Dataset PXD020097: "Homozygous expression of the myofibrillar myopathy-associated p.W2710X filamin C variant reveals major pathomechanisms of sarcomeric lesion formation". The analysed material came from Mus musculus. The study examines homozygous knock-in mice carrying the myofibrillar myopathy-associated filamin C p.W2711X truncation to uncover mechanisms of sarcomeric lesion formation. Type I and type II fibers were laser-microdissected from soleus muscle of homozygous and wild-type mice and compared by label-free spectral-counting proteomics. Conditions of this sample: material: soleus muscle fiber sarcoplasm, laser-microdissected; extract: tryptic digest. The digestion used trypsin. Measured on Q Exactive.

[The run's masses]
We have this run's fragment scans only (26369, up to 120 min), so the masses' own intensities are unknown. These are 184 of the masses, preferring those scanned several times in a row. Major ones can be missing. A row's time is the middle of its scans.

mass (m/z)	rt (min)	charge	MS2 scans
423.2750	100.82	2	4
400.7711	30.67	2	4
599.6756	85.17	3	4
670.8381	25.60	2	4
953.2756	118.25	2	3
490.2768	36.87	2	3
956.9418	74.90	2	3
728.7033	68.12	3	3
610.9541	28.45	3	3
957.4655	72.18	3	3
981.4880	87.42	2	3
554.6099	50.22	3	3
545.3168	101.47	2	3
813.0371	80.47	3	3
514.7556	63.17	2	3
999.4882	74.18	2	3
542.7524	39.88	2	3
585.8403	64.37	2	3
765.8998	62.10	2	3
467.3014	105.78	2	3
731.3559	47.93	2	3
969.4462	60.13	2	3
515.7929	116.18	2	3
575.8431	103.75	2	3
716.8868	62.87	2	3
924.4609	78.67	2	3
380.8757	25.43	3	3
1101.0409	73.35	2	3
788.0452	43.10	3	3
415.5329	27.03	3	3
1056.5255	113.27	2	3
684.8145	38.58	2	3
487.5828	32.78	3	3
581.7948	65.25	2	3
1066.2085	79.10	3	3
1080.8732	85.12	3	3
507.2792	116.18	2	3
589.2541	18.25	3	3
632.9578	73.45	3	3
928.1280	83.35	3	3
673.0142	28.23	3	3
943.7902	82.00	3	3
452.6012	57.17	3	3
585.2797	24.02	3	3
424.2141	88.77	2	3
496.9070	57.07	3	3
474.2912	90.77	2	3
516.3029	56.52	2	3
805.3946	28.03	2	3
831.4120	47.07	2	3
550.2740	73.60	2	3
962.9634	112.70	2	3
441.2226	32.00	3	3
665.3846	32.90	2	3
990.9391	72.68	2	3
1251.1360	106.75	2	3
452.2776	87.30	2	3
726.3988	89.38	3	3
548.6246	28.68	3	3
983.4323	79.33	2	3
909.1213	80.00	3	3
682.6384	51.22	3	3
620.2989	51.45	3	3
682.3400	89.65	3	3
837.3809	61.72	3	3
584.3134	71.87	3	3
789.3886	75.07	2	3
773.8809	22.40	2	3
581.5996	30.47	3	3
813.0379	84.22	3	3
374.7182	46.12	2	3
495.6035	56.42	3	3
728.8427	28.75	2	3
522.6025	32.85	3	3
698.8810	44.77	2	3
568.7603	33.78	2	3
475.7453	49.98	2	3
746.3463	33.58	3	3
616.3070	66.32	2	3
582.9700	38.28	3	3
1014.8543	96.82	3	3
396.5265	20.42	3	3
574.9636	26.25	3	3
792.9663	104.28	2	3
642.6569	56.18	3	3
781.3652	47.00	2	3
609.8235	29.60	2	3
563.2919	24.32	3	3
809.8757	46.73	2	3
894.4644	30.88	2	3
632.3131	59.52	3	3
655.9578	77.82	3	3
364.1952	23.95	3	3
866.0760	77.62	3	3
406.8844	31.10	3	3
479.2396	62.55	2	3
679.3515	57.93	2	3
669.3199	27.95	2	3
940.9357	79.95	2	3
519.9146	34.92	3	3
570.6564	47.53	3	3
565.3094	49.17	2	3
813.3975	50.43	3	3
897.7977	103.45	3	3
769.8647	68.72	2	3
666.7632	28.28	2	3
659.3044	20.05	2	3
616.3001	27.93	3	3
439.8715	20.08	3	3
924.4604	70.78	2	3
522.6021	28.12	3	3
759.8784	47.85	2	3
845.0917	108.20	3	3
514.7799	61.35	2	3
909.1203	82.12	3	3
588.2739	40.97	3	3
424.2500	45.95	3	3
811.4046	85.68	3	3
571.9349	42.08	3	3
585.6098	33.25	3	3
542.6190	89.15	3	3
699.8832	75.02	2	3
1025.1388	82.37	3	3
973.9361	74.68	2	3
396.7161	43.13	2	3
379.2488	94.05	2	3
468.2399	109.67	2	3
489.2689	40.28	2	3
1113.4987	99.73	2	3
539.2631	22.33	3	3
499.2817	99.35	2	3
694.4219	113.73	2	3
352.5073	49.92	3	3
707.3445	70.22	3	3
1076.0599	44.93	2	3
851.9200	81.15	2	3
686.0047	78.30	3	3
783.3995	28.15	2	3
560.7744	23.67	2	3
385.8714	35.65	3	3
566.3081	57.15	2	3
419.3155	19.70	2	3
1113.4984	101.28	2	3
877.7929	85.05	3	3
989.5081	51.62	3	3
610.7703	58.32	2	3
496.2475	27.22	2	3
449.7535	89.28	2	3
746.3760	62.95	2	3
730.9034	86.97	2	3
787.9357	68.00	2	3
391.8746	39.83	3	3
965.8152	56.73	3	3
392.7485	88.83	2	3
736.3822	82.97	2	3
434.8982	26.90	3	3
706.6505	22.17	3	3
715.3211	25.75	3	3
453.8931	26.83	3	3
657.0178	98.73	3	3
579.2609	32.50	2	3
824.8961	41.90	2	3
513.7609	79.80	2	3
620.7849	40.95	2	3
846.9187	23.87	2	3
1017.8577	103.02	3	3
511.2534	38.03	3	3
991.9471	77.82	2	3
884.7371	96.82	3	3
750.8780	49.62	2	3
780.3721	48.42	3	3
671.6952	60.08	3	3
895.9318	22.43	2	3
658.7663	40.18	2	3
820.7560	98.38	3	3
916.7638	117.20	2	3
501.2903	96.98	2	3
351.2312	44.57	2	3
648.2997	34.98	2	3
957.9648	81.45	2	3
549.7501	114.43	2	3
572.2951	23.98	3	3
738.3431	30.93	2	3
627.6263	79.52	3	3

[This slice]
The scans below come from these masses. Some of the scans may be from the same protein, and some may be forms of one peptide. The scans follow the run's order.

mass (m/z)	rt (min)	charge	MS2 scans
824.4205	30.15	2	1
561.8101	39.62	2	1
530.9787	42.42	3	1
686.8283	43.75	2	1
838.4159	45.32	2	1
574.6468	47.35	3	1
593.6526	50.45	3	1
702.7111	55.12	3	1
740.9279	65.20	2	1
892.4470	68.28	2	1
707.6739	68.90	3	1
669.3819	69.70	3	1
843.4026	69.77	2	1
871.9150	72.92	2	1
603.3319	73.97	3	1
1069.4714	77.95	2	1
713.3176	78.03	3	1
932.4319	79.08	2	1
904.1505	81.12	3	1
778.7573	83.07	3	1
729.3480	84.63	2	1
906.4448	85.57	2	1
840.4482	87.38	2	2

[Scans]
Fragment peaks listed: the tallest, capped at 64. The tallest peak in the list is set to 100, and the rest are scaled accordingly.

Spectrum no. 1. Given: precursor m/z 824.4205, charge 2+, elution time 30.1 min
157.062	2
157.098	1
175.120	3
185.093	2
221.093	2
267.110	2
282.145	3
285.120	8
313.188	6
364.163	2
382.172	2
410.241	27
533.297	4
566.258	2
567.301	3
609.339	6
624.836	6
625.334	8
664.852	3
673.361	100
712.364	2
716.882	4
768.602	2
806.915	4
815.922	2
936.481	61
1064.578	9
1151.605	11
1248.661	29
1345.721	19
Peak annotations:
ion	m/z
y1+ +R	175.120
y5+	609.339
y8+ +PTE	936.481
y9+ +K	1064.578
y10+ +S	1151.605
y11+ +P	1248.661
y11++	624.836
y12+ +P	1345.721
y12++	673.361
y13++ +S	716.882
b8+	712.364
y10-H2O++	567.301
y12-NH3++	664.852
b4-H2O+	285.120
b5-H2O+	382.172
b7-H2O+	566.258
internal SP-CO	157.098
internal SP	185.093
internal SPP	282.145
internal PSK	313.188
internal PPSK	410.241
y11++ isotope	625.334
Rank 1: AGSSPPSKPTEYVTAR, near certain
From: Titin (Ttn, A2ASS6)

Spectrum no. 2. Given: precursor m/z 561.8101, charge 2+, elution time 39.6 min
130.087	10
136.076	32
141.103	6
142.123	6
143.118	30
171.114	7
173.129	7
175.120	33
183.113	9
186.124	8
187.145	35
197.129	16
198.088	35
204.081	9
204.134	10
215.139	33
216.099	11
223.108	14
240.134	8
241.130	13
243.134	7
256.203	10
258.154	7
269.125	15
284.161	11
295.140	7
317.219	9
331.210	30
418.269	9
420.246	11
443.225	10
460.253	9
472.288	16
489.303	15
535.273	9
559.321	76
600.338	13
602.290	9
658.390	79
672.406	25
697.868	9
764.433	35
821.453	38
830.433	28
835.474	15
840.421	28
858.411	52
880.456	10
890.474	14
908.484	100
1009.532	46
Peak annotations:
ion	m/z
y1+ +R	175.120
y2+ +K(fo)	331.210
y3+ +E	460.253
y4+ +V	559.321
y5+ +V	658.390
y6+ +Y	821.453
y7+ +S	908.484
y8+ +T	1009.532
b2+ +IT	215.139
y3-NH3+	443.225
y7-H2O+	890.474
b2-H2O+	197.129
b3-H2O+	284.161
a2+	187.145
imm(Y)	136.076
Rank 1: ITSYVVEK(fo)R, very likely
From: Titin (Ttn, A2ASS6)

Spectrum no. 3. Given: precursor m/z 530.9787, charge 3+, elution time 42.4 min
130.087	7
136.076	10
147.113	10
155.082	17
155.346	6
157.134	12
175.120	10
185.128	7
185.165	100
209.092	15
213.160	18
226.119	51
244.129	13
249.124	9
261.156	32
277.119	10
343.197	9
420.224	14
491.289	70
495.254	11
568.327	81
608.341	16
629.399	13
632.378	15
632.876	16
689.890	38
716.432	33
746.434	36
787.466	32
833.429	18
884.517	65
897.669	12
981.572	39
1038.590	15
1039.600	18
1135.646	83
Peak annotations:
ion	m/z
y1+ +K	147.113
y2+ +N	261.156
y5+ +VK(fo)I	629.399
y6+ +S	716.432
y7+ +A	787.466
y8+ +P	884.517
y9+ +P	981.572
y9++	491.289
y10+ +G	1038.590
y11+ +P	1135.646
y11++	568.327
y12++ +K	632.378
y13++ +D	689.890
y14++ +L	746.434
b2+ +VL	213.160
y1-NH3+	130.087
y2-NH3+	244.129
a2+	185.165
internal PG	155.082
internal SVK(fo)	343.197
internal PGPPA	420.224
internal PPASVK(fo)	608.341
y12++ isotope	632.876
y10+ isotope	1039.600
Rank 1: VLDKPGPPASVK(fo)INK, toss-up / VLDKPGPPAS(fo)VKINK, long shot
The site of the modification is ambiguous.
From: Titin (Ttn, A2ASS6), if the peptide is right

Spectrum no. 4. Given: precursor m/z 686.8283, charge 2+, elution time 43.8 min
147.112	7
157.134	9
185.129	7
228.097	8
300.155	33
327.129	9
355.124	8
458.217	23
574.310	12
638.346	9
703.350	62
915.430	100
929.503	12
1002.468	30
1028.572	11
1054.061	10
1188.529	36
Peak annotations:
ion	m/z
y4+	574.310
y5+ +E	703.350
y7+ +PD	915.430
y8+ +S	1002.468
y10+ +DA	1188.529
b2+ +IA	185.129
b3+ +D	300.155
b5+ +AS	458.217
a2+	157.134
Rank 1: IADASPDEGWK(fo)R, very likely
From: Titin (Ttn, A2ASS6)

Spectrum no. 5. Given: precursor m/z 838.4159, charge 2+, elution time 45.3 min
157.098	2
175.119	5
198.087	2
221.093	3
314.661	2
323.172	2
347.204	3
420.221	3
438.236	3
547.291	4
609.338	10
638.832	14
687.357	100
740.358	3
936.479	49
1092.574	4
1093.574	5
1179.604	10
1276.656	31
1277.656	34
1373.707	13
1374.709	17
Relative to scan 1, the neutral mass is about 27.99 Da heavier. Recurring here: scan 1's y1+, y5+ and y8+. Moved by the same mass, divided by the ion's charge: that scan's b8+ to 740.358, y9+ to 1092.574, y10+ to 1179.604, y11+ to 1276.656, y11++ to 638.832.
Peak annotations:
ion	m/z
y1+ +R	175.119
y3+ +TA	347.204
y5+ +YV	609.338
y8+ +PTE	936.479
y9+ +K(fo)	1092.574
y10+ +S	1179.604
y11+ +P	1276.656
y11++	638.832
y12+ +P	1373.707
y12++	687.357
b8+	740.358
b3-H2O+	198.087
internal PPSK(fo)	438.236
y9+ isotope	1093.574
y11+ isotope	1277.656
y12+ isotope	1374.709
Rank 1: AGSSPPSK(fo)PTEYVTAR, very likely
From: Titin (Ttn, A2ASS6)

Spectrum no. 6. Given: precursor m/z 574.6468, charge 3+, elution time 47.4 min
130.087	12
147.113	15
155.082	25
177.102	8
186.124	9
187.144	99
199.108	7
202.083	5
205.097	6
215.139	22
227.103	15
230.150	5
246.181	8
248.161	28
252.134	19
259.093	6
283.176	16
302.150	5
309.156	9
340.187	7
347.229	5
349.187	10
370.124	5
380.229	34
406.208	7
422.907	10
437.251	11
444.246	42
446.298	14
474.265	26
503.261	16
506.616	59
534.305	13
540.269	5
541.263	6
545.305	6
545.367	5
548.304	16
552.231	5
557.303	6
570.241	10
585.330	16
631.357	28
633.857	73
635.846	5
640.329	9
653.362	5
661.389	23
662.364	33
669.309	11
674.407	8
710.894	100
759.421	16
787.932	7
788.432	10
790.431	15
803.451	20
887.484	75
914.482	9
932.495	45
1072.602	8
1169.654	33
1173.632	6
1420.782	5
Peak annotations:
ion	m/z
y1+ +K	147.113
y2+ +T	248.161
y3+ +V	347.229
y5+ +SN	548.304
y6+ +I	661.389
y7+ +E	790.431
y8+ +P	887.484
y8++	444.246
y10+ +GK	1072.602
y11+ +P	1169.654
y11++	585.330
y12++ +P	633.857
y13++ +G	662.364
y14+ +P	1420.782
y14++	710.894
y14+++	474.265
y15++ +P	759.421
y15+++	506.616
y16++ +G	787.932
b2+ +FG	205.097
b3+ +P	302.150
b10+	932.495
y1-NH3+	130.087
y2-H2O+	230.150
y13-H2O++	653.362
b10-H2O+	914.482
a2+	177.102
internal GP	155.082
internal GK	186.124
internal PE-CO	199.108
internal SN	202.083
internal PE	227.103
internal GPP	252.134
internal PGK	283.176
internal GPPG	309.156
internal PEI	340.187
internal PPGP	349.187
internal PPGK	380.229
internal PGPPG	406.208
internal PPGPPG	503.261
internal PGPPGK	534.305
internal PEISN	541.263
internal PEISNV	640.329
y16++ isotope	788.432
Rank 1: FGPPGPPGKPEISNVTK, near certain
From: Titin (Ttn, A2ASS6)
Likely co-fragmented peptide: TLEEEVTVVK [z=2] - b2+ 215.139, y2+ 246.181, y4+ 446.298, y5+ 545.367, y6+ 674.407, y7+ 803.451

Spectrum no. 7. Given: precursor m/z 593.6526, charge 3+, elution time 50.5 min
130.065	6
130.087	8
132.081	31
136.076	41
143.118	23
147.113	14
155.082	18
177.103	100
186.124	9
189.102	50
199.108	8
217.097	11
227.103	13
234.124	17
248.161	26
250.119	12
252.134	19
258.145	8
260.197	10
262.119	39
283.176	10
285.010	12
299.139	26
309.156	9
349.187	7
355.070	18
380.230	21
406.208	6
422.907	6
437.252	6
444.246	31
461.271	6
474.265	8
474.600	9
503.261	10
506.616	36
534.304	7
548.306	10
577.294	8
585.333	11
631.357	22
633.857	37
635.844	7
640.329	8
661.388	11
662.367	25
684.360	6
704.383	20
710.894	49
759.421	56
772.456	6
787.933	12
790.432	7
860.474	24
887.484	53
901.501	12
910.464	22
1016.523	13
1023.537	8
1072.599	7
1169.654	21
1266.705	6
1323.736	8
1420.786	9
Peak annotations: none
Rank 1: no reliable match

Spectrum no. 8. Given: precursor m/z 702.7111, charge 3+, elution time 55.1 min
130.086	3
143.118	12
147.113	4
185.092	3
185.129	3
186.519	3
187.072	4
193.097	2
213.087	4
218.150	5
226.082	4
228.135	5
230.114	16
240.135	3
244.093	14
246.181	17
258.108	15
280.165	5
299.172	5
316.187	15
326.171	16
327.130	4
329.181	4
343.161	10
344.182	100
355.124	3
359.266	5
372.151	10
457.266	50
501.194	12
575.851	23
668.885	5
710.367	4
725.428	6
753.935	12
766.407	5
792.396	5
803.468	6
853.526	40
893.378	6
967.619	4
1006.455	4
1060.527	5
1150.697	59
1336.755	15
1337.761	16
Peak annotations:
ion	m/z
y1+ +K	147.113
y2+ +A	218.150
y8+	853.526
y11+ +PSL	1150.697
y11++	575.851
y13+ +GE	1336.755
y13++	668.885
y14++ +I	725.428
y15++ +G	753.935
y16++ +V	803.468
b2+ +(cam)-AE	258.108
b3+ +N	372.151
b4+ +E	501.194
y1-NH3+	130.086
b3-NH3+	355.124
a2+	230.114
internal PS	185.092
internal GE	187.072
internal EN-H2O	226.082
internal GIG	228.135
internal EN	244.093
internal NEV	343.161
y13+ isotope	1337.761
Rank 1: (cam)-AENEVGIGEPSLPSRPVVAK, toss-up / AE(cam)NEVGIGEPSLPSRPVVAK, long shot
The site of the modification is ambiguous.
From: Titin (Ttn, A2ASS6), if the peptide is right

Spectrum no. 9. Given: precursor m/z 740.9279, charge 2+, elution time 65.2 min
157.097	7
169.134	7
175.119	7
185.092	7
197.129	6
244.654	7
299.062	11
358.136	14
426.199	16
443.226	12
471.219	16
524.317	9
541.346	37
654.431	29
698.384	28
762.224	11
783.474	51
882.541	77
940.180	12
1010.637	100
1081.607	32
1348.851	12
Peak annotations:
ion	m/z
y1+ +R	175.119
y5+	541.346
y6+ +I	654.431
y7+ +E	783.474
y8+ +V	882.541
y9+ +K	1010.637
b4+	358.136
b5+ +I	471.219
b7+ +KV	698.384
y5-NH3+	524.317
a5+	443.226
internal PV-CO	169.134
internal PV	197.129
Rank 1: AGDNIKVEIPVLGR, near certain
From: Titin (Ttn, A2ASS6)

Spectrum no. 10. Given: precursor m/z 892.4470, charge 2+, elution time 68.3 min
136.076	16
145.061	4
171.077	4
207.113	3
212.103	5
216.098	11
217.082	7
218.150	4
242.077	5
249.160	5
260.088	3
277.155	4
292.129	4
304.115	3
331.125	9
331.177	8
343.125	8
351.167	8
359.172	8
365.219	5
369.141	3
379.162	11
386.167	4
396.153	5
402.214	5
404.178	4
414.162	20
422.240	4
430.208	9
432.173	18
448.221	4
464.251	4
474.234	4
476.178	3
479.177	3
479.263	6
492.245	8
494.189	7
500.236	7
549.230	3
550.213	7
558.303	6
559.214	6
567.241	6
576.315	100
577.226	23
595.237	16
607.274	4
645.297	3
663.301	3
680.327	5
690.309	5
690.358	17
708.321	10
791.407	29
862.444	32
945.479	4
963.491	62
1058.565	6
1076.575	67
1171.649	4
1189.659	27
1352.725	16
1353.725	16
Peak annotations:
ion	m/z
y2+ +AK	218.150
y3+ +F	365.219
y4+ +G	422.240
y5+ +G	479.263
y6+ +P	576.315
y7+ +N	690.358
y8+ +T	791.407
y9+ +A	862.444
y10+ +T	963.491
y11+ +L	1076.575
y12+ +I	1189.659
y13+ +Y	1352.725
b2+ +TD	217.082
b3+ +S	304.115
b5+ +GA	432.173
b6+ +Y	595.237
b7+ +I	708.321
y10-H2O+	945.479
y11-H2O+	1058.565
y12-H2O+	1171.649
b4-H2O+	343.125
b5-H2O+	414.162
b6-H2O+	577.226
b7-H2O+	690.309
a5+	404.178
a6+	567.241
a7+	680.327
internal SG	145.061
internal NP	212.103
internal TN	216.098
internal DSG-H2O	242.077
internal YI-CO	249.160
internal DSG	260.088
internal YI	277.155
internal GAY	292.129
internal DSGA	331.125
internal PGGF	359.172
internal SGAY	379.162
internal PGGFA	430.208
imm(Y)	136.076
y13+ isotope	1353.725
Rank 1: TDSGAYILTATNPGGFAK, near certain
From: Titin (Ttn, A2ASS6)

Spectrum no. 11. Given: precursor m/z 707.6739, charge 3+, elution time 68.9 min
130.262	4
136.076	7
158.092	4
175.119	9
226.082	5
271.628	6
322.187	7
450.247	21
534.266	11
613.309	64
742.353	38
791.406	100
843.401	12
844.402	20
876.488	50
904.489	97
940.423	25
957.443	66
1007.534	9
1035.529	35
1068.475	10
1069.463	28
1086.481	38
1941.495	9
Peak annotations:
ion	m/z
y1+ +R	175.119
y2+ +F	322.187
y3+ +Q	450.247
y4+ +Y	613.309
y5+ +E	742.353
y6+ +T	843.401
y7+ +N	957.443
y8+ +E	1086.481
b4+	534.266
b7+ +VTG	791.406
b8+ +L	904.489
b9+ +M	1035.529
y1-NH3+	158.092
y7-NH3+	940.423
y8-H2O+	1068.475
y8-NH3+	1069.463
a8+	876.488
a9+	1007.534
imm(Y)	136.076
Rank 1: TRFEVTGLMENTEYQFR, near certain
From: Titin (Ttn, A2ASS6)

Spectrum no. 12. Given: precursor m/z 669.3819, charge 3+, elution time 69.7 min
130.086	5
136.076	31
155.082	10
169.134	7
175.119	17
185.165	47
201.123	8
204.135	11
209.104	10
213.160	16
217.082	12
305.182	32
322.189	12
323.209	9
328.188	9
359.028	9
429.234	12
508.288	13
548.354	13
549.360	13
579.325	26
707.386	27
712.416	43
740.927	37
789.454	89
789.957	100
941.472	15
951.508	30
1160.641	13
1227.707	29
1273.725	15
Peak annotations: none
Rank 1: no confident match

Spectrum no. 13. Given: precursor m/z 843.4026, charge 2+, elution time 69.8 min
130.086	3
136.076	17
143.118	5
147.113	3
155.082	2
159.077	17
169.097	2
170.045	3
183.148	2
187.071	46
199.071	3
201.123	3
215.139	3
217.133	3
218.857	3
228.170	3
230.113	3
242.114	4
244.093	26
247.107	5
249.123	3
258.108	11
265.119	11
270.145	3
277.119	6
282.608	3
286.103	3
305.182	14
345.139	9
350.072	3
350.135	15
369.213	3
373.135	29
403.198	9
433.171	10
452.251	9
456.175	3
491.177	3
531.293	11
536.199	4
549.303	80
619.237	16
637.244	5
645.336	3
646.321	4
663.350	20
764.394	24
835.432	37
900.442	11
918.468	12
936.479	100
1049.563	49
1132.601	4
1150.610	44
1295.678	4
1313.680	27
Peak annotations:
ion	m/z
y1+ +K	147.113
y3+ +GT	305.182
y4+ +F	452.251
y5+ +P	549.303
y6+ +N	663.350
y7+ +T	764.394
y8+ +A	835.432
y9+ +T	936.479
y10+ +I	1049.563
y11+ +T	1150.610
y12+ +Y	1313.680
b2+ +DA	187.071
b3+ +G	244.093
b4+ +E	373.135
b5+ +Y	536.199
b6+ +T	637.244
y1-NH3+	130.086
y5-H2O+	531.293
y6-H2O+	645.336
y6-NH3+	646.321
y9-H2O+	918.468
y11-H2O+	1132.601
b6-H2O+	619.237
a2+	159.077
a4+	345.139
internal TI	215.139
internal YT-H2O	247.107
internal AGE	258.108
internal YT	265.119
internal GEY	350.135
internal PFGT	403.198
imm(Y)	136.076
Rank 1: DAGEYTITATNPFGTK, near certain
From: Titin (Ttn, A2ASS6)

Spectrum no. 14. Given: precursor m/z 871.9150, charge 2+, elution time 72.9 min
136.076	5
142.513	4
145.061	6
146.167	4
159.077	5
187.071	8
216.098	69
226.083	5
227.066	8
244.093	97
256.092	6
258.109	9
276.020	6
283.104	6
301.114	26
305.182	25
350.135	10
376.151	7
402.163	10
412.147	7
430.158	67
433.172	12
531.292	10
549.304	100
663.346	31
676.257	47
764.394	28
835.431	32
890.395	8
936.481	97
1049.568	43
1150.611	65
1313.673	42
Relative to scan 13, the neutral mass is about 57.02 Da heavier. Recurring here: scan 13's y5+, y6+, y7+, y8+, y9+, y10+, y11+ and y12+. Shifted by that mass: that scan's b2+ to 244.093, b3+ to 301.114, b4+ to 430.158.
Peak annotations:
ion	m/z
y3+ +GTK	305.182
y5+ +PF	549.304
y6+ +N	663.346
y7+ +T	764.394
y8+ +A	835.431
y9+ +T	936.481
y10+ +I	1049.568
y11+ +T	1150.611
y12+ +Y	1313.673
b2+ +(cam)-DA	244.093
b3+ +G	301.114
b4+ +E	430.158
y5-H2O+	531.292
b2-H2O+	226.083
b3-H2O+	283.104
b4-H2O+	412.147
b6-H2O+	676.257
b8-H2O+	890.395
a1+	145.061
a2+	216.098
a4+	402.163
internal GT	159.077
internal GE	187.071
internal AGE	258.109
internal GEY	350.135
imm(Y)	136.076
Rank 1: (cam)-DAGEYTITATNPFGTK, toss-up / D(cam)AGEYTITATNPFGTK, long shot
The site of the modification is ambiguous.
From: Titin (Ttn, A2ASS6), if the peptide is right

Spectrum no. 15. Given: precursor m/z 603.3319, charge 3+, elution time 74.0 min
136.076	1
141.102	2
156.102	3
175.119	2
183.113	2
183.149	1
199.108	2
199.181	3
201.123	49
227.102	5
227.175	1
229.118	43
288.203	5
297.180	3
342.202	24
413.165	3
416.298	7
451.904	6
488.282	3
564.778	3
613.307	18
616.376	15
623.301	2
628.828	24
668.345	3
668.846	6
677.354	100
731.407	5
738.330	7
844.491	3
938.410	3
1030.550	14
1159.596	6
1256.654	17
Peak annotations:
ion	m/z
y3+ +LRK	416.298
y5+ +AE	616.376
y6+ +D	731.407
y7+ +L	844.491
y9+ +GE	1030.550
y10+ +E	1159.596
y11+ +P	1256.654
y11++	628.828
y12++ +P	677.354
b2+ +DI	229.118
b3+ +L	342.202
y12-H2O++	668.345
y12-NH3++	668.846
a2+	201.123
internal PE-CO	199.108
internal IL-CO	199.181
internal PE	227.102
internal IL	227.175
internal PEGE	413.165
internal PPEGEL	623.301
Rank 1: DILIPPEGELDAELRK, near certain
From: Titin (Ttn, A2ASS6)

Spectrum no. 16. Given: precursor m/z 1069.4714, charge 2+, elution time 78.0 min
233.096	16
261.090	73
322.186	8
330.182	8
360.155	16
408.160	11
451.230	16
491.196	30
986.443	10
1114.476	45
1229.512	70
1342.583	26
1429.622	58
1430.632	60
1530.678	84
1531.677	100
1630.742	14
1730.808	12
Peak annotations:
ion	m/z
y2+ +FR	322.186
y3+ +E	451.230
y8+	1114.476
y9+ +D	1229.512
y10+ +L	1342.583
y11+ +S	1429.622
y12+ +T	1530.678
y14+ +TV	1730.808
b2+ +ME	261.090
b3+ +F	408.160
b4-H2O+	491.196
a2+	233.096
y11+ isotope	1430.632
y12+ isotope	1531.677
Rank 1: MEFTVTSLDENQEYEFR, near certain
From: Titin (Ttn, A2ASS6)

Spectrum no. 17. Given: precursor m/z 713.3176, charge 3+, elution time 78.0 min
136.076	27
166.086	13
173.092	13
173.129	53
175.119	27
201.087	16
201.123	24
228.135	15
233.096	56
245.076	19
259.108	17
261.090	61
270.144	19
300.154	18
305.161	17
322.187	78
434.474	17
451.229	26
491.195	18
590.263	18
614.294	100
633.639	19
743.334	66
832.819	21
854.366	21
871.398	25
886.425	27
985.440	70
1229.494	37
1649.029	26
Same neutral mass as scan 16, at another charge and at about the same time. The peaks in common include scan 16's b2+, y2+, y3+ and y9+.
Peak annotations:
ion	m/z
y1+ +R	175.119
y2+ +F	322.187
y3+ +E	451.229
y4+ +Y	614.294
y5+ +E	743.334
y6+ +Q	871.398
y7+ +N	985.440
y9+ +DE	1229.494
b2+ +ME	261.090
y2-NH3+	305.161
y6-NH3+	854.366
b4-H2O+	491.195
b5-H2O+	590.263
a2+	233.096
internal TV-CO	173.129
internal TV	201.123
internal DE	245.076
imm(Y)	136.076
Rank 1: MEFTVTSLDENQEYEFR, near certain
From: Titin (Ttn, A2ASS6)

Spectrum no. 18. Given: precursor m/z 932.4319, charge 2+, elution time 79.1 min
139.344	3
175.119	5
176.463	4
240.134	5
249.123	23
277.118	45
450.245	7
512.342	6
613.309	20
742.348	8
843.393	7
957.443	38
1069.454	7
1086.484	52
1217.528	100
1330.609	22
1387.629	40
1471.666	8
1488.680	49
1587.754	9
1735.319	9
Compared with scan 11, this peptide measures about 257.15 Da lighter. The peaks in common include that scan's y1+, y3+, y4+, y5+, y6+, y7+ and y8+. Moved by the same mass: that scan's b4+ to 277.118 (b2+ here).
Peak annotations:
ion	m/z
y1+ +R	175.119
y3+ +QF	450.245
y4+ +Y	613.309
y5+ +E	742.348
y6+ +T	843.393
y7+ +N	957.443
y8+ +E	1086.484
y9+ +M	1217.528
y10+ +L	1330.609
y11+ +G	1387.629
y12+ +T	1488.680
y13+ +V	1587.754
b2+ +FE	277.118
y8-NH3+	1069.454
a2+	249.123
Rank 1: FEVTGLMENTEYQFR, near certain
From: Titin (Ttn, A2ASS6)

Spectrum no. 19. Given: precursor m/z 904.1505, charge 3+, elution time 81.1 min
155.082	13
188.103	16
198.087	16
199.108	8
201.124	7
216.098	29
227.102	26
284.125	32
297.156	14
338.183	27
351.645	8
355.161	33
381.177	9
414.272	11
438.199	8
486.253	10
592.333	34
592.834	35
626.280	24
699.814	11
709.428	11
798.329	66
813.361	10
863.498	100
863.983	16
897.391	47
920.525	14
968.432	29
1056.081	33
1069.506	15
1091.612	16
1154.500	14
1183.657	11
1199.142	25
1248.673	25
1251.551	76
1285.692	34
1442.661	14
Peak annotations:
ion	m/z
y4+	414.272
y7+ +PPT	709.428
y9+ +PG	863.498
y11+ +DI	1091.612
y12+ +H(cam)	1285.692
y16++	863.983
y17++ +I	920.525
y20++ +GDV	1056.081
b2+ +NT	216.098
b2-H2O+	198.087
b3-H2O+	297.156
b4-NH3+	355.161
a2+	188.103
Rank 1: NTVGEVGDVITIQVH(cam)DIPGPPTGPIK, toss-up
From: Titin (Ttn, A2ASS6), if the peptide is right

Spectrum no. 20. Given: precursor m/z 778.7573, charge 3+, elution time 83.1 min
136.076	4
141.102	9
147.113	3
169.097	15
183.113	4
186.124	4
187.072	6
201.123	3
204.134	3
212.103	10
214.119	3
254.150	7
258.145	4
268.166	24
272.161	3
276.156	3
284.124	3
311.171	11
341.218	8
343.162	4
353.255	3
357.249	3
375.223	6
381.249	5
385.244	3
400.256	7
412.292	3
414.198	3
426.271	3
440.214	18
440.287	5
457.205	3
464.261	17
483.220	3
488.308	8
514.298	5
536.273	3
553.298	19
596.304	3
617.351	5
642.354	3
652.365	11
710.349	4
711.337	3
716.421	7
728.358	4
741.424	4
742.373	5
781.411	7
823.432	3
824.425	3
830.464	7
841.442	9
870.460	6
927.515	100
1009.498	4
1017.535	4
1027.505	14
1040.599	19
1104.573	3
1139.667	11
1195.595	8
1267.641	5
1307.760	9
Peak annotations:
ion	m/z
y1+ +K	147.113
y2+ +E	276.156
y3+ +V	375.223
y4+ +I	488.308
y5+ +E	617.351
y6+ +V	716.421
y7+ +N	830.464
y8+ +P	927.515
y8++	464.261
y9+ +I	1040.599
y10+ +V	1139.667
y12+ +PA	1307.760
b2+ +IS	201.123
b3+ +A	272.161
b4+ +I	385.244
b8+	742.373
b9+ +V	841.442
b11+ +GE	1027.505
b13+ +PA	1195.595
y2-H2O+	258.145
b2-H2O+	183.113
b3-H2O+	254.150
b6-H2O+	596.304
b9-H2O+	823.432
b11-H2O+	1009.498
a4+	357.249
internal PA-CO	141.102
internal PA	169.097
internal NV-CO	186.124
internal DA	187.072
internal PN	212.103
internal NV	214.119
internal PAV	268.166
internal GEP	284.124
internal PNV	311.171
internal IND	343.162
internal PAVI	381.249
internal AIND	414.198
internal PNVE	440.214
internal PNVEI	553.298
internal PNVEIV	652.365
Rank 1: ISAINDAGVGEPAVIPNVEIVEK, near certain
From: Titin (Ttn, A2ASS6)

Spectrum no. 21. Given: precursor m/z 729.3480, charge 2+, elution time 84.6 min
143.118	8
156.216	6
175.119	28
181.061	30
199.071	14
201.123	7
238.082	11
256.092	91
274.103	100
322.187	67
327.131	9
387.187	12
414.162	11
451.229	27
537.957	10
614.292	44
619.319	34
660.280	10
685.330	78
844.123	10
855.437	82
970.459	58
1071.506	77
Peak annotations:
ion	m/z
y1+ +R	175.119
y2+ +F	322.187
y3+ +E	451.229
y4+ +Y	614.292
y5+ +A	685.330
y7+ +GI	855.437
y8+ +D	970.459
y9+ +T	1071.506
b3+ +(fo)-STG	274.103
b4+ +L	387.187
b7+ +TDG	660.280
b2-H2O+	199.071
b3-H2O+	256.092
Rank 1: (fo)-STGLTDGIAYEFR, very likely
From: Titin (Ttn, A2ASS6)

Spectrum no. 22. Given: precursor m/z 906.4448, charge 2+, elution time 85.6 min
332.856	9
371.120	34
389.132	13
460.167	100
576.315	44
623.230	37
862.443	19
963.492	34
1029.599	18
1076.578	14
Peak annotations:
ion	m/z
y6+	576.315
y9+ +ATN	862.443
y10+ +T	963.492
y11+ +L	1076.578
b4+	389.132
b5+ +A	460.167
b6+ +Y	623.230
b4-H2O+	371.120
Rank 1: (fo)-TDSGAYILTATNPGGFAK, toss-up
From: Titin (Ttn, A2ASS6), if the peptide is right

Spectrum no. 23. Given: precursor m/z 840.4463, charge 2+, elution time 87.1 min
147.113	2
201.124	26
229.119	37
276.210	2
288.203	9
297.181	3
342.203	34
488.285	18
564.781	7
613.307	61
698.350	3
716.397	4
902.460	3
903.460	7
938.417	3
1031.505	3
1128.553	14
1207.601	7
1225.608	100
Compared with scan 15, the neutral mass is about 128.10 Da lighter. Recurring here: scan 15's b2+ and b3+. Moved by the same mass: scan 15's y3+ to 288.203 (y2+ here), y5+ to 488.285 (y4+ here), y7+ to 716.397 (y6+ here), y9+ to 902.460 (y8+ here), y10+ to 1031.505 (y9+ here).
Peak annotations:
ion	m/z
y2+ +LR	288.203
y4+ +AE	488.285
y6+ +LD	716.397
y8+ +GE	902.460
y9+ +E	1031.505
y10+ +P	1128.553
y10++	564.781
y11+ +P	1225.608
y11++	613.307
b2+ +DI	229.119
b3+ +L	342.203
y11-H2O+	1207.601
a2+	201.124
Rank 1: DILIPPEGELDAELR, near certain
From: Titin (Ttn, A2ASS6)

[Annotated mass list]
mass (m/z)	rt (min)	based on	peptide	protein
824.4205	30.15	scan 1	AGSSPPSKPTEYVTAR	Ttn
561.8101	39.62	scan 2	ITSYVVEK(fo)R	Ttn
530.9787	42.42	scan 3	VLDKPGPPASVK(fo)INK (only a guess)	Ttn, if the peptide is right
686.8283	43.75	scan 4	IADASPDEGWK(fo)R	Ttn
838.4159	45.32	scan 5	AGSSPPSK(fo)PTEYVTAR	Ttn
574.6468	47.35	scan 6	FGPPGPPGKPEISNVTK	Ttn
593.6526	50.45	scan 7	no label	-
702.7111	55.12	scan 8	(cam)-AENEVGIGEPSLPSRPVVAK (uncertain)	Ttn, if the peptide is right
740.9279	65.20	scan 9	AGDNIKVEIPVLGR	Ttn
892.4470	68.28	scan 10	TDSGAYILTATNPGGFAK	Ttn
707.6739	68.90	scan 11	TRFEVTGLMENTEYQFR	Ttn
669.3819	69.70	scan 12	no label	-
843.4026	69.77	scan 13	DAGEYTITATNPFGTK	Ttn
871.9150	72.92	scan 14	(cam)-DAGEYTITATNPFGTK (uncertain)	Ttn, if the peptide is right
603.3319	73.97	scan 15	DILIPPEGELDAELRK	Ttn
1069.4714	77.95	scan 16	MEFTVTSLDENQEYEFR	Ttn
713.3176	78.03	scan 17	MEFTVTSLDENQEYEFR	Ttn
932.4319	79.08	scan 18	FEVTGLMENTEYQFR	Ttn
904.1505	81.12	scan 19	NTVGEVGDVITIQVH(cam)DIPGPPTGPIK (only a guess)	Ttn, if the peptide is right
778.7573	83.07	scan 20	ISAINDAGVGEPAVIPNVEIVEK	Ttn
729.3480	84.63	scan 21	(fo)-STGLTDGIAYEFR	Ttn
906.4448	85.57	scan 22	(fo)-TDSGAYILTATNPGGFAK (only a guess)	Ttn, if the peptide is right
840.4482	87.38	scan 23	DILIPPEGELDAELR	Ttn

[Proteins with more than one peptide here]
- Scans 1, 2, 4, 5, 6, 9, 10, 11, 13, 15, 16, 17, 18, 20, 21 and 23: 14 peptides of Titin (Ttn, A2ASS6). These scans cover residues 20328-20339, 20349-20365, 20961-20976, 21436-21452, 21475-21490, 22235-22250, 22358-22374, 22537-22559, 22868-22881, 23109-23121, 23177-23185 and 23316-23333 of its 35213 residues. Scans 3, 8, 14, 19 and 22 may belong here too.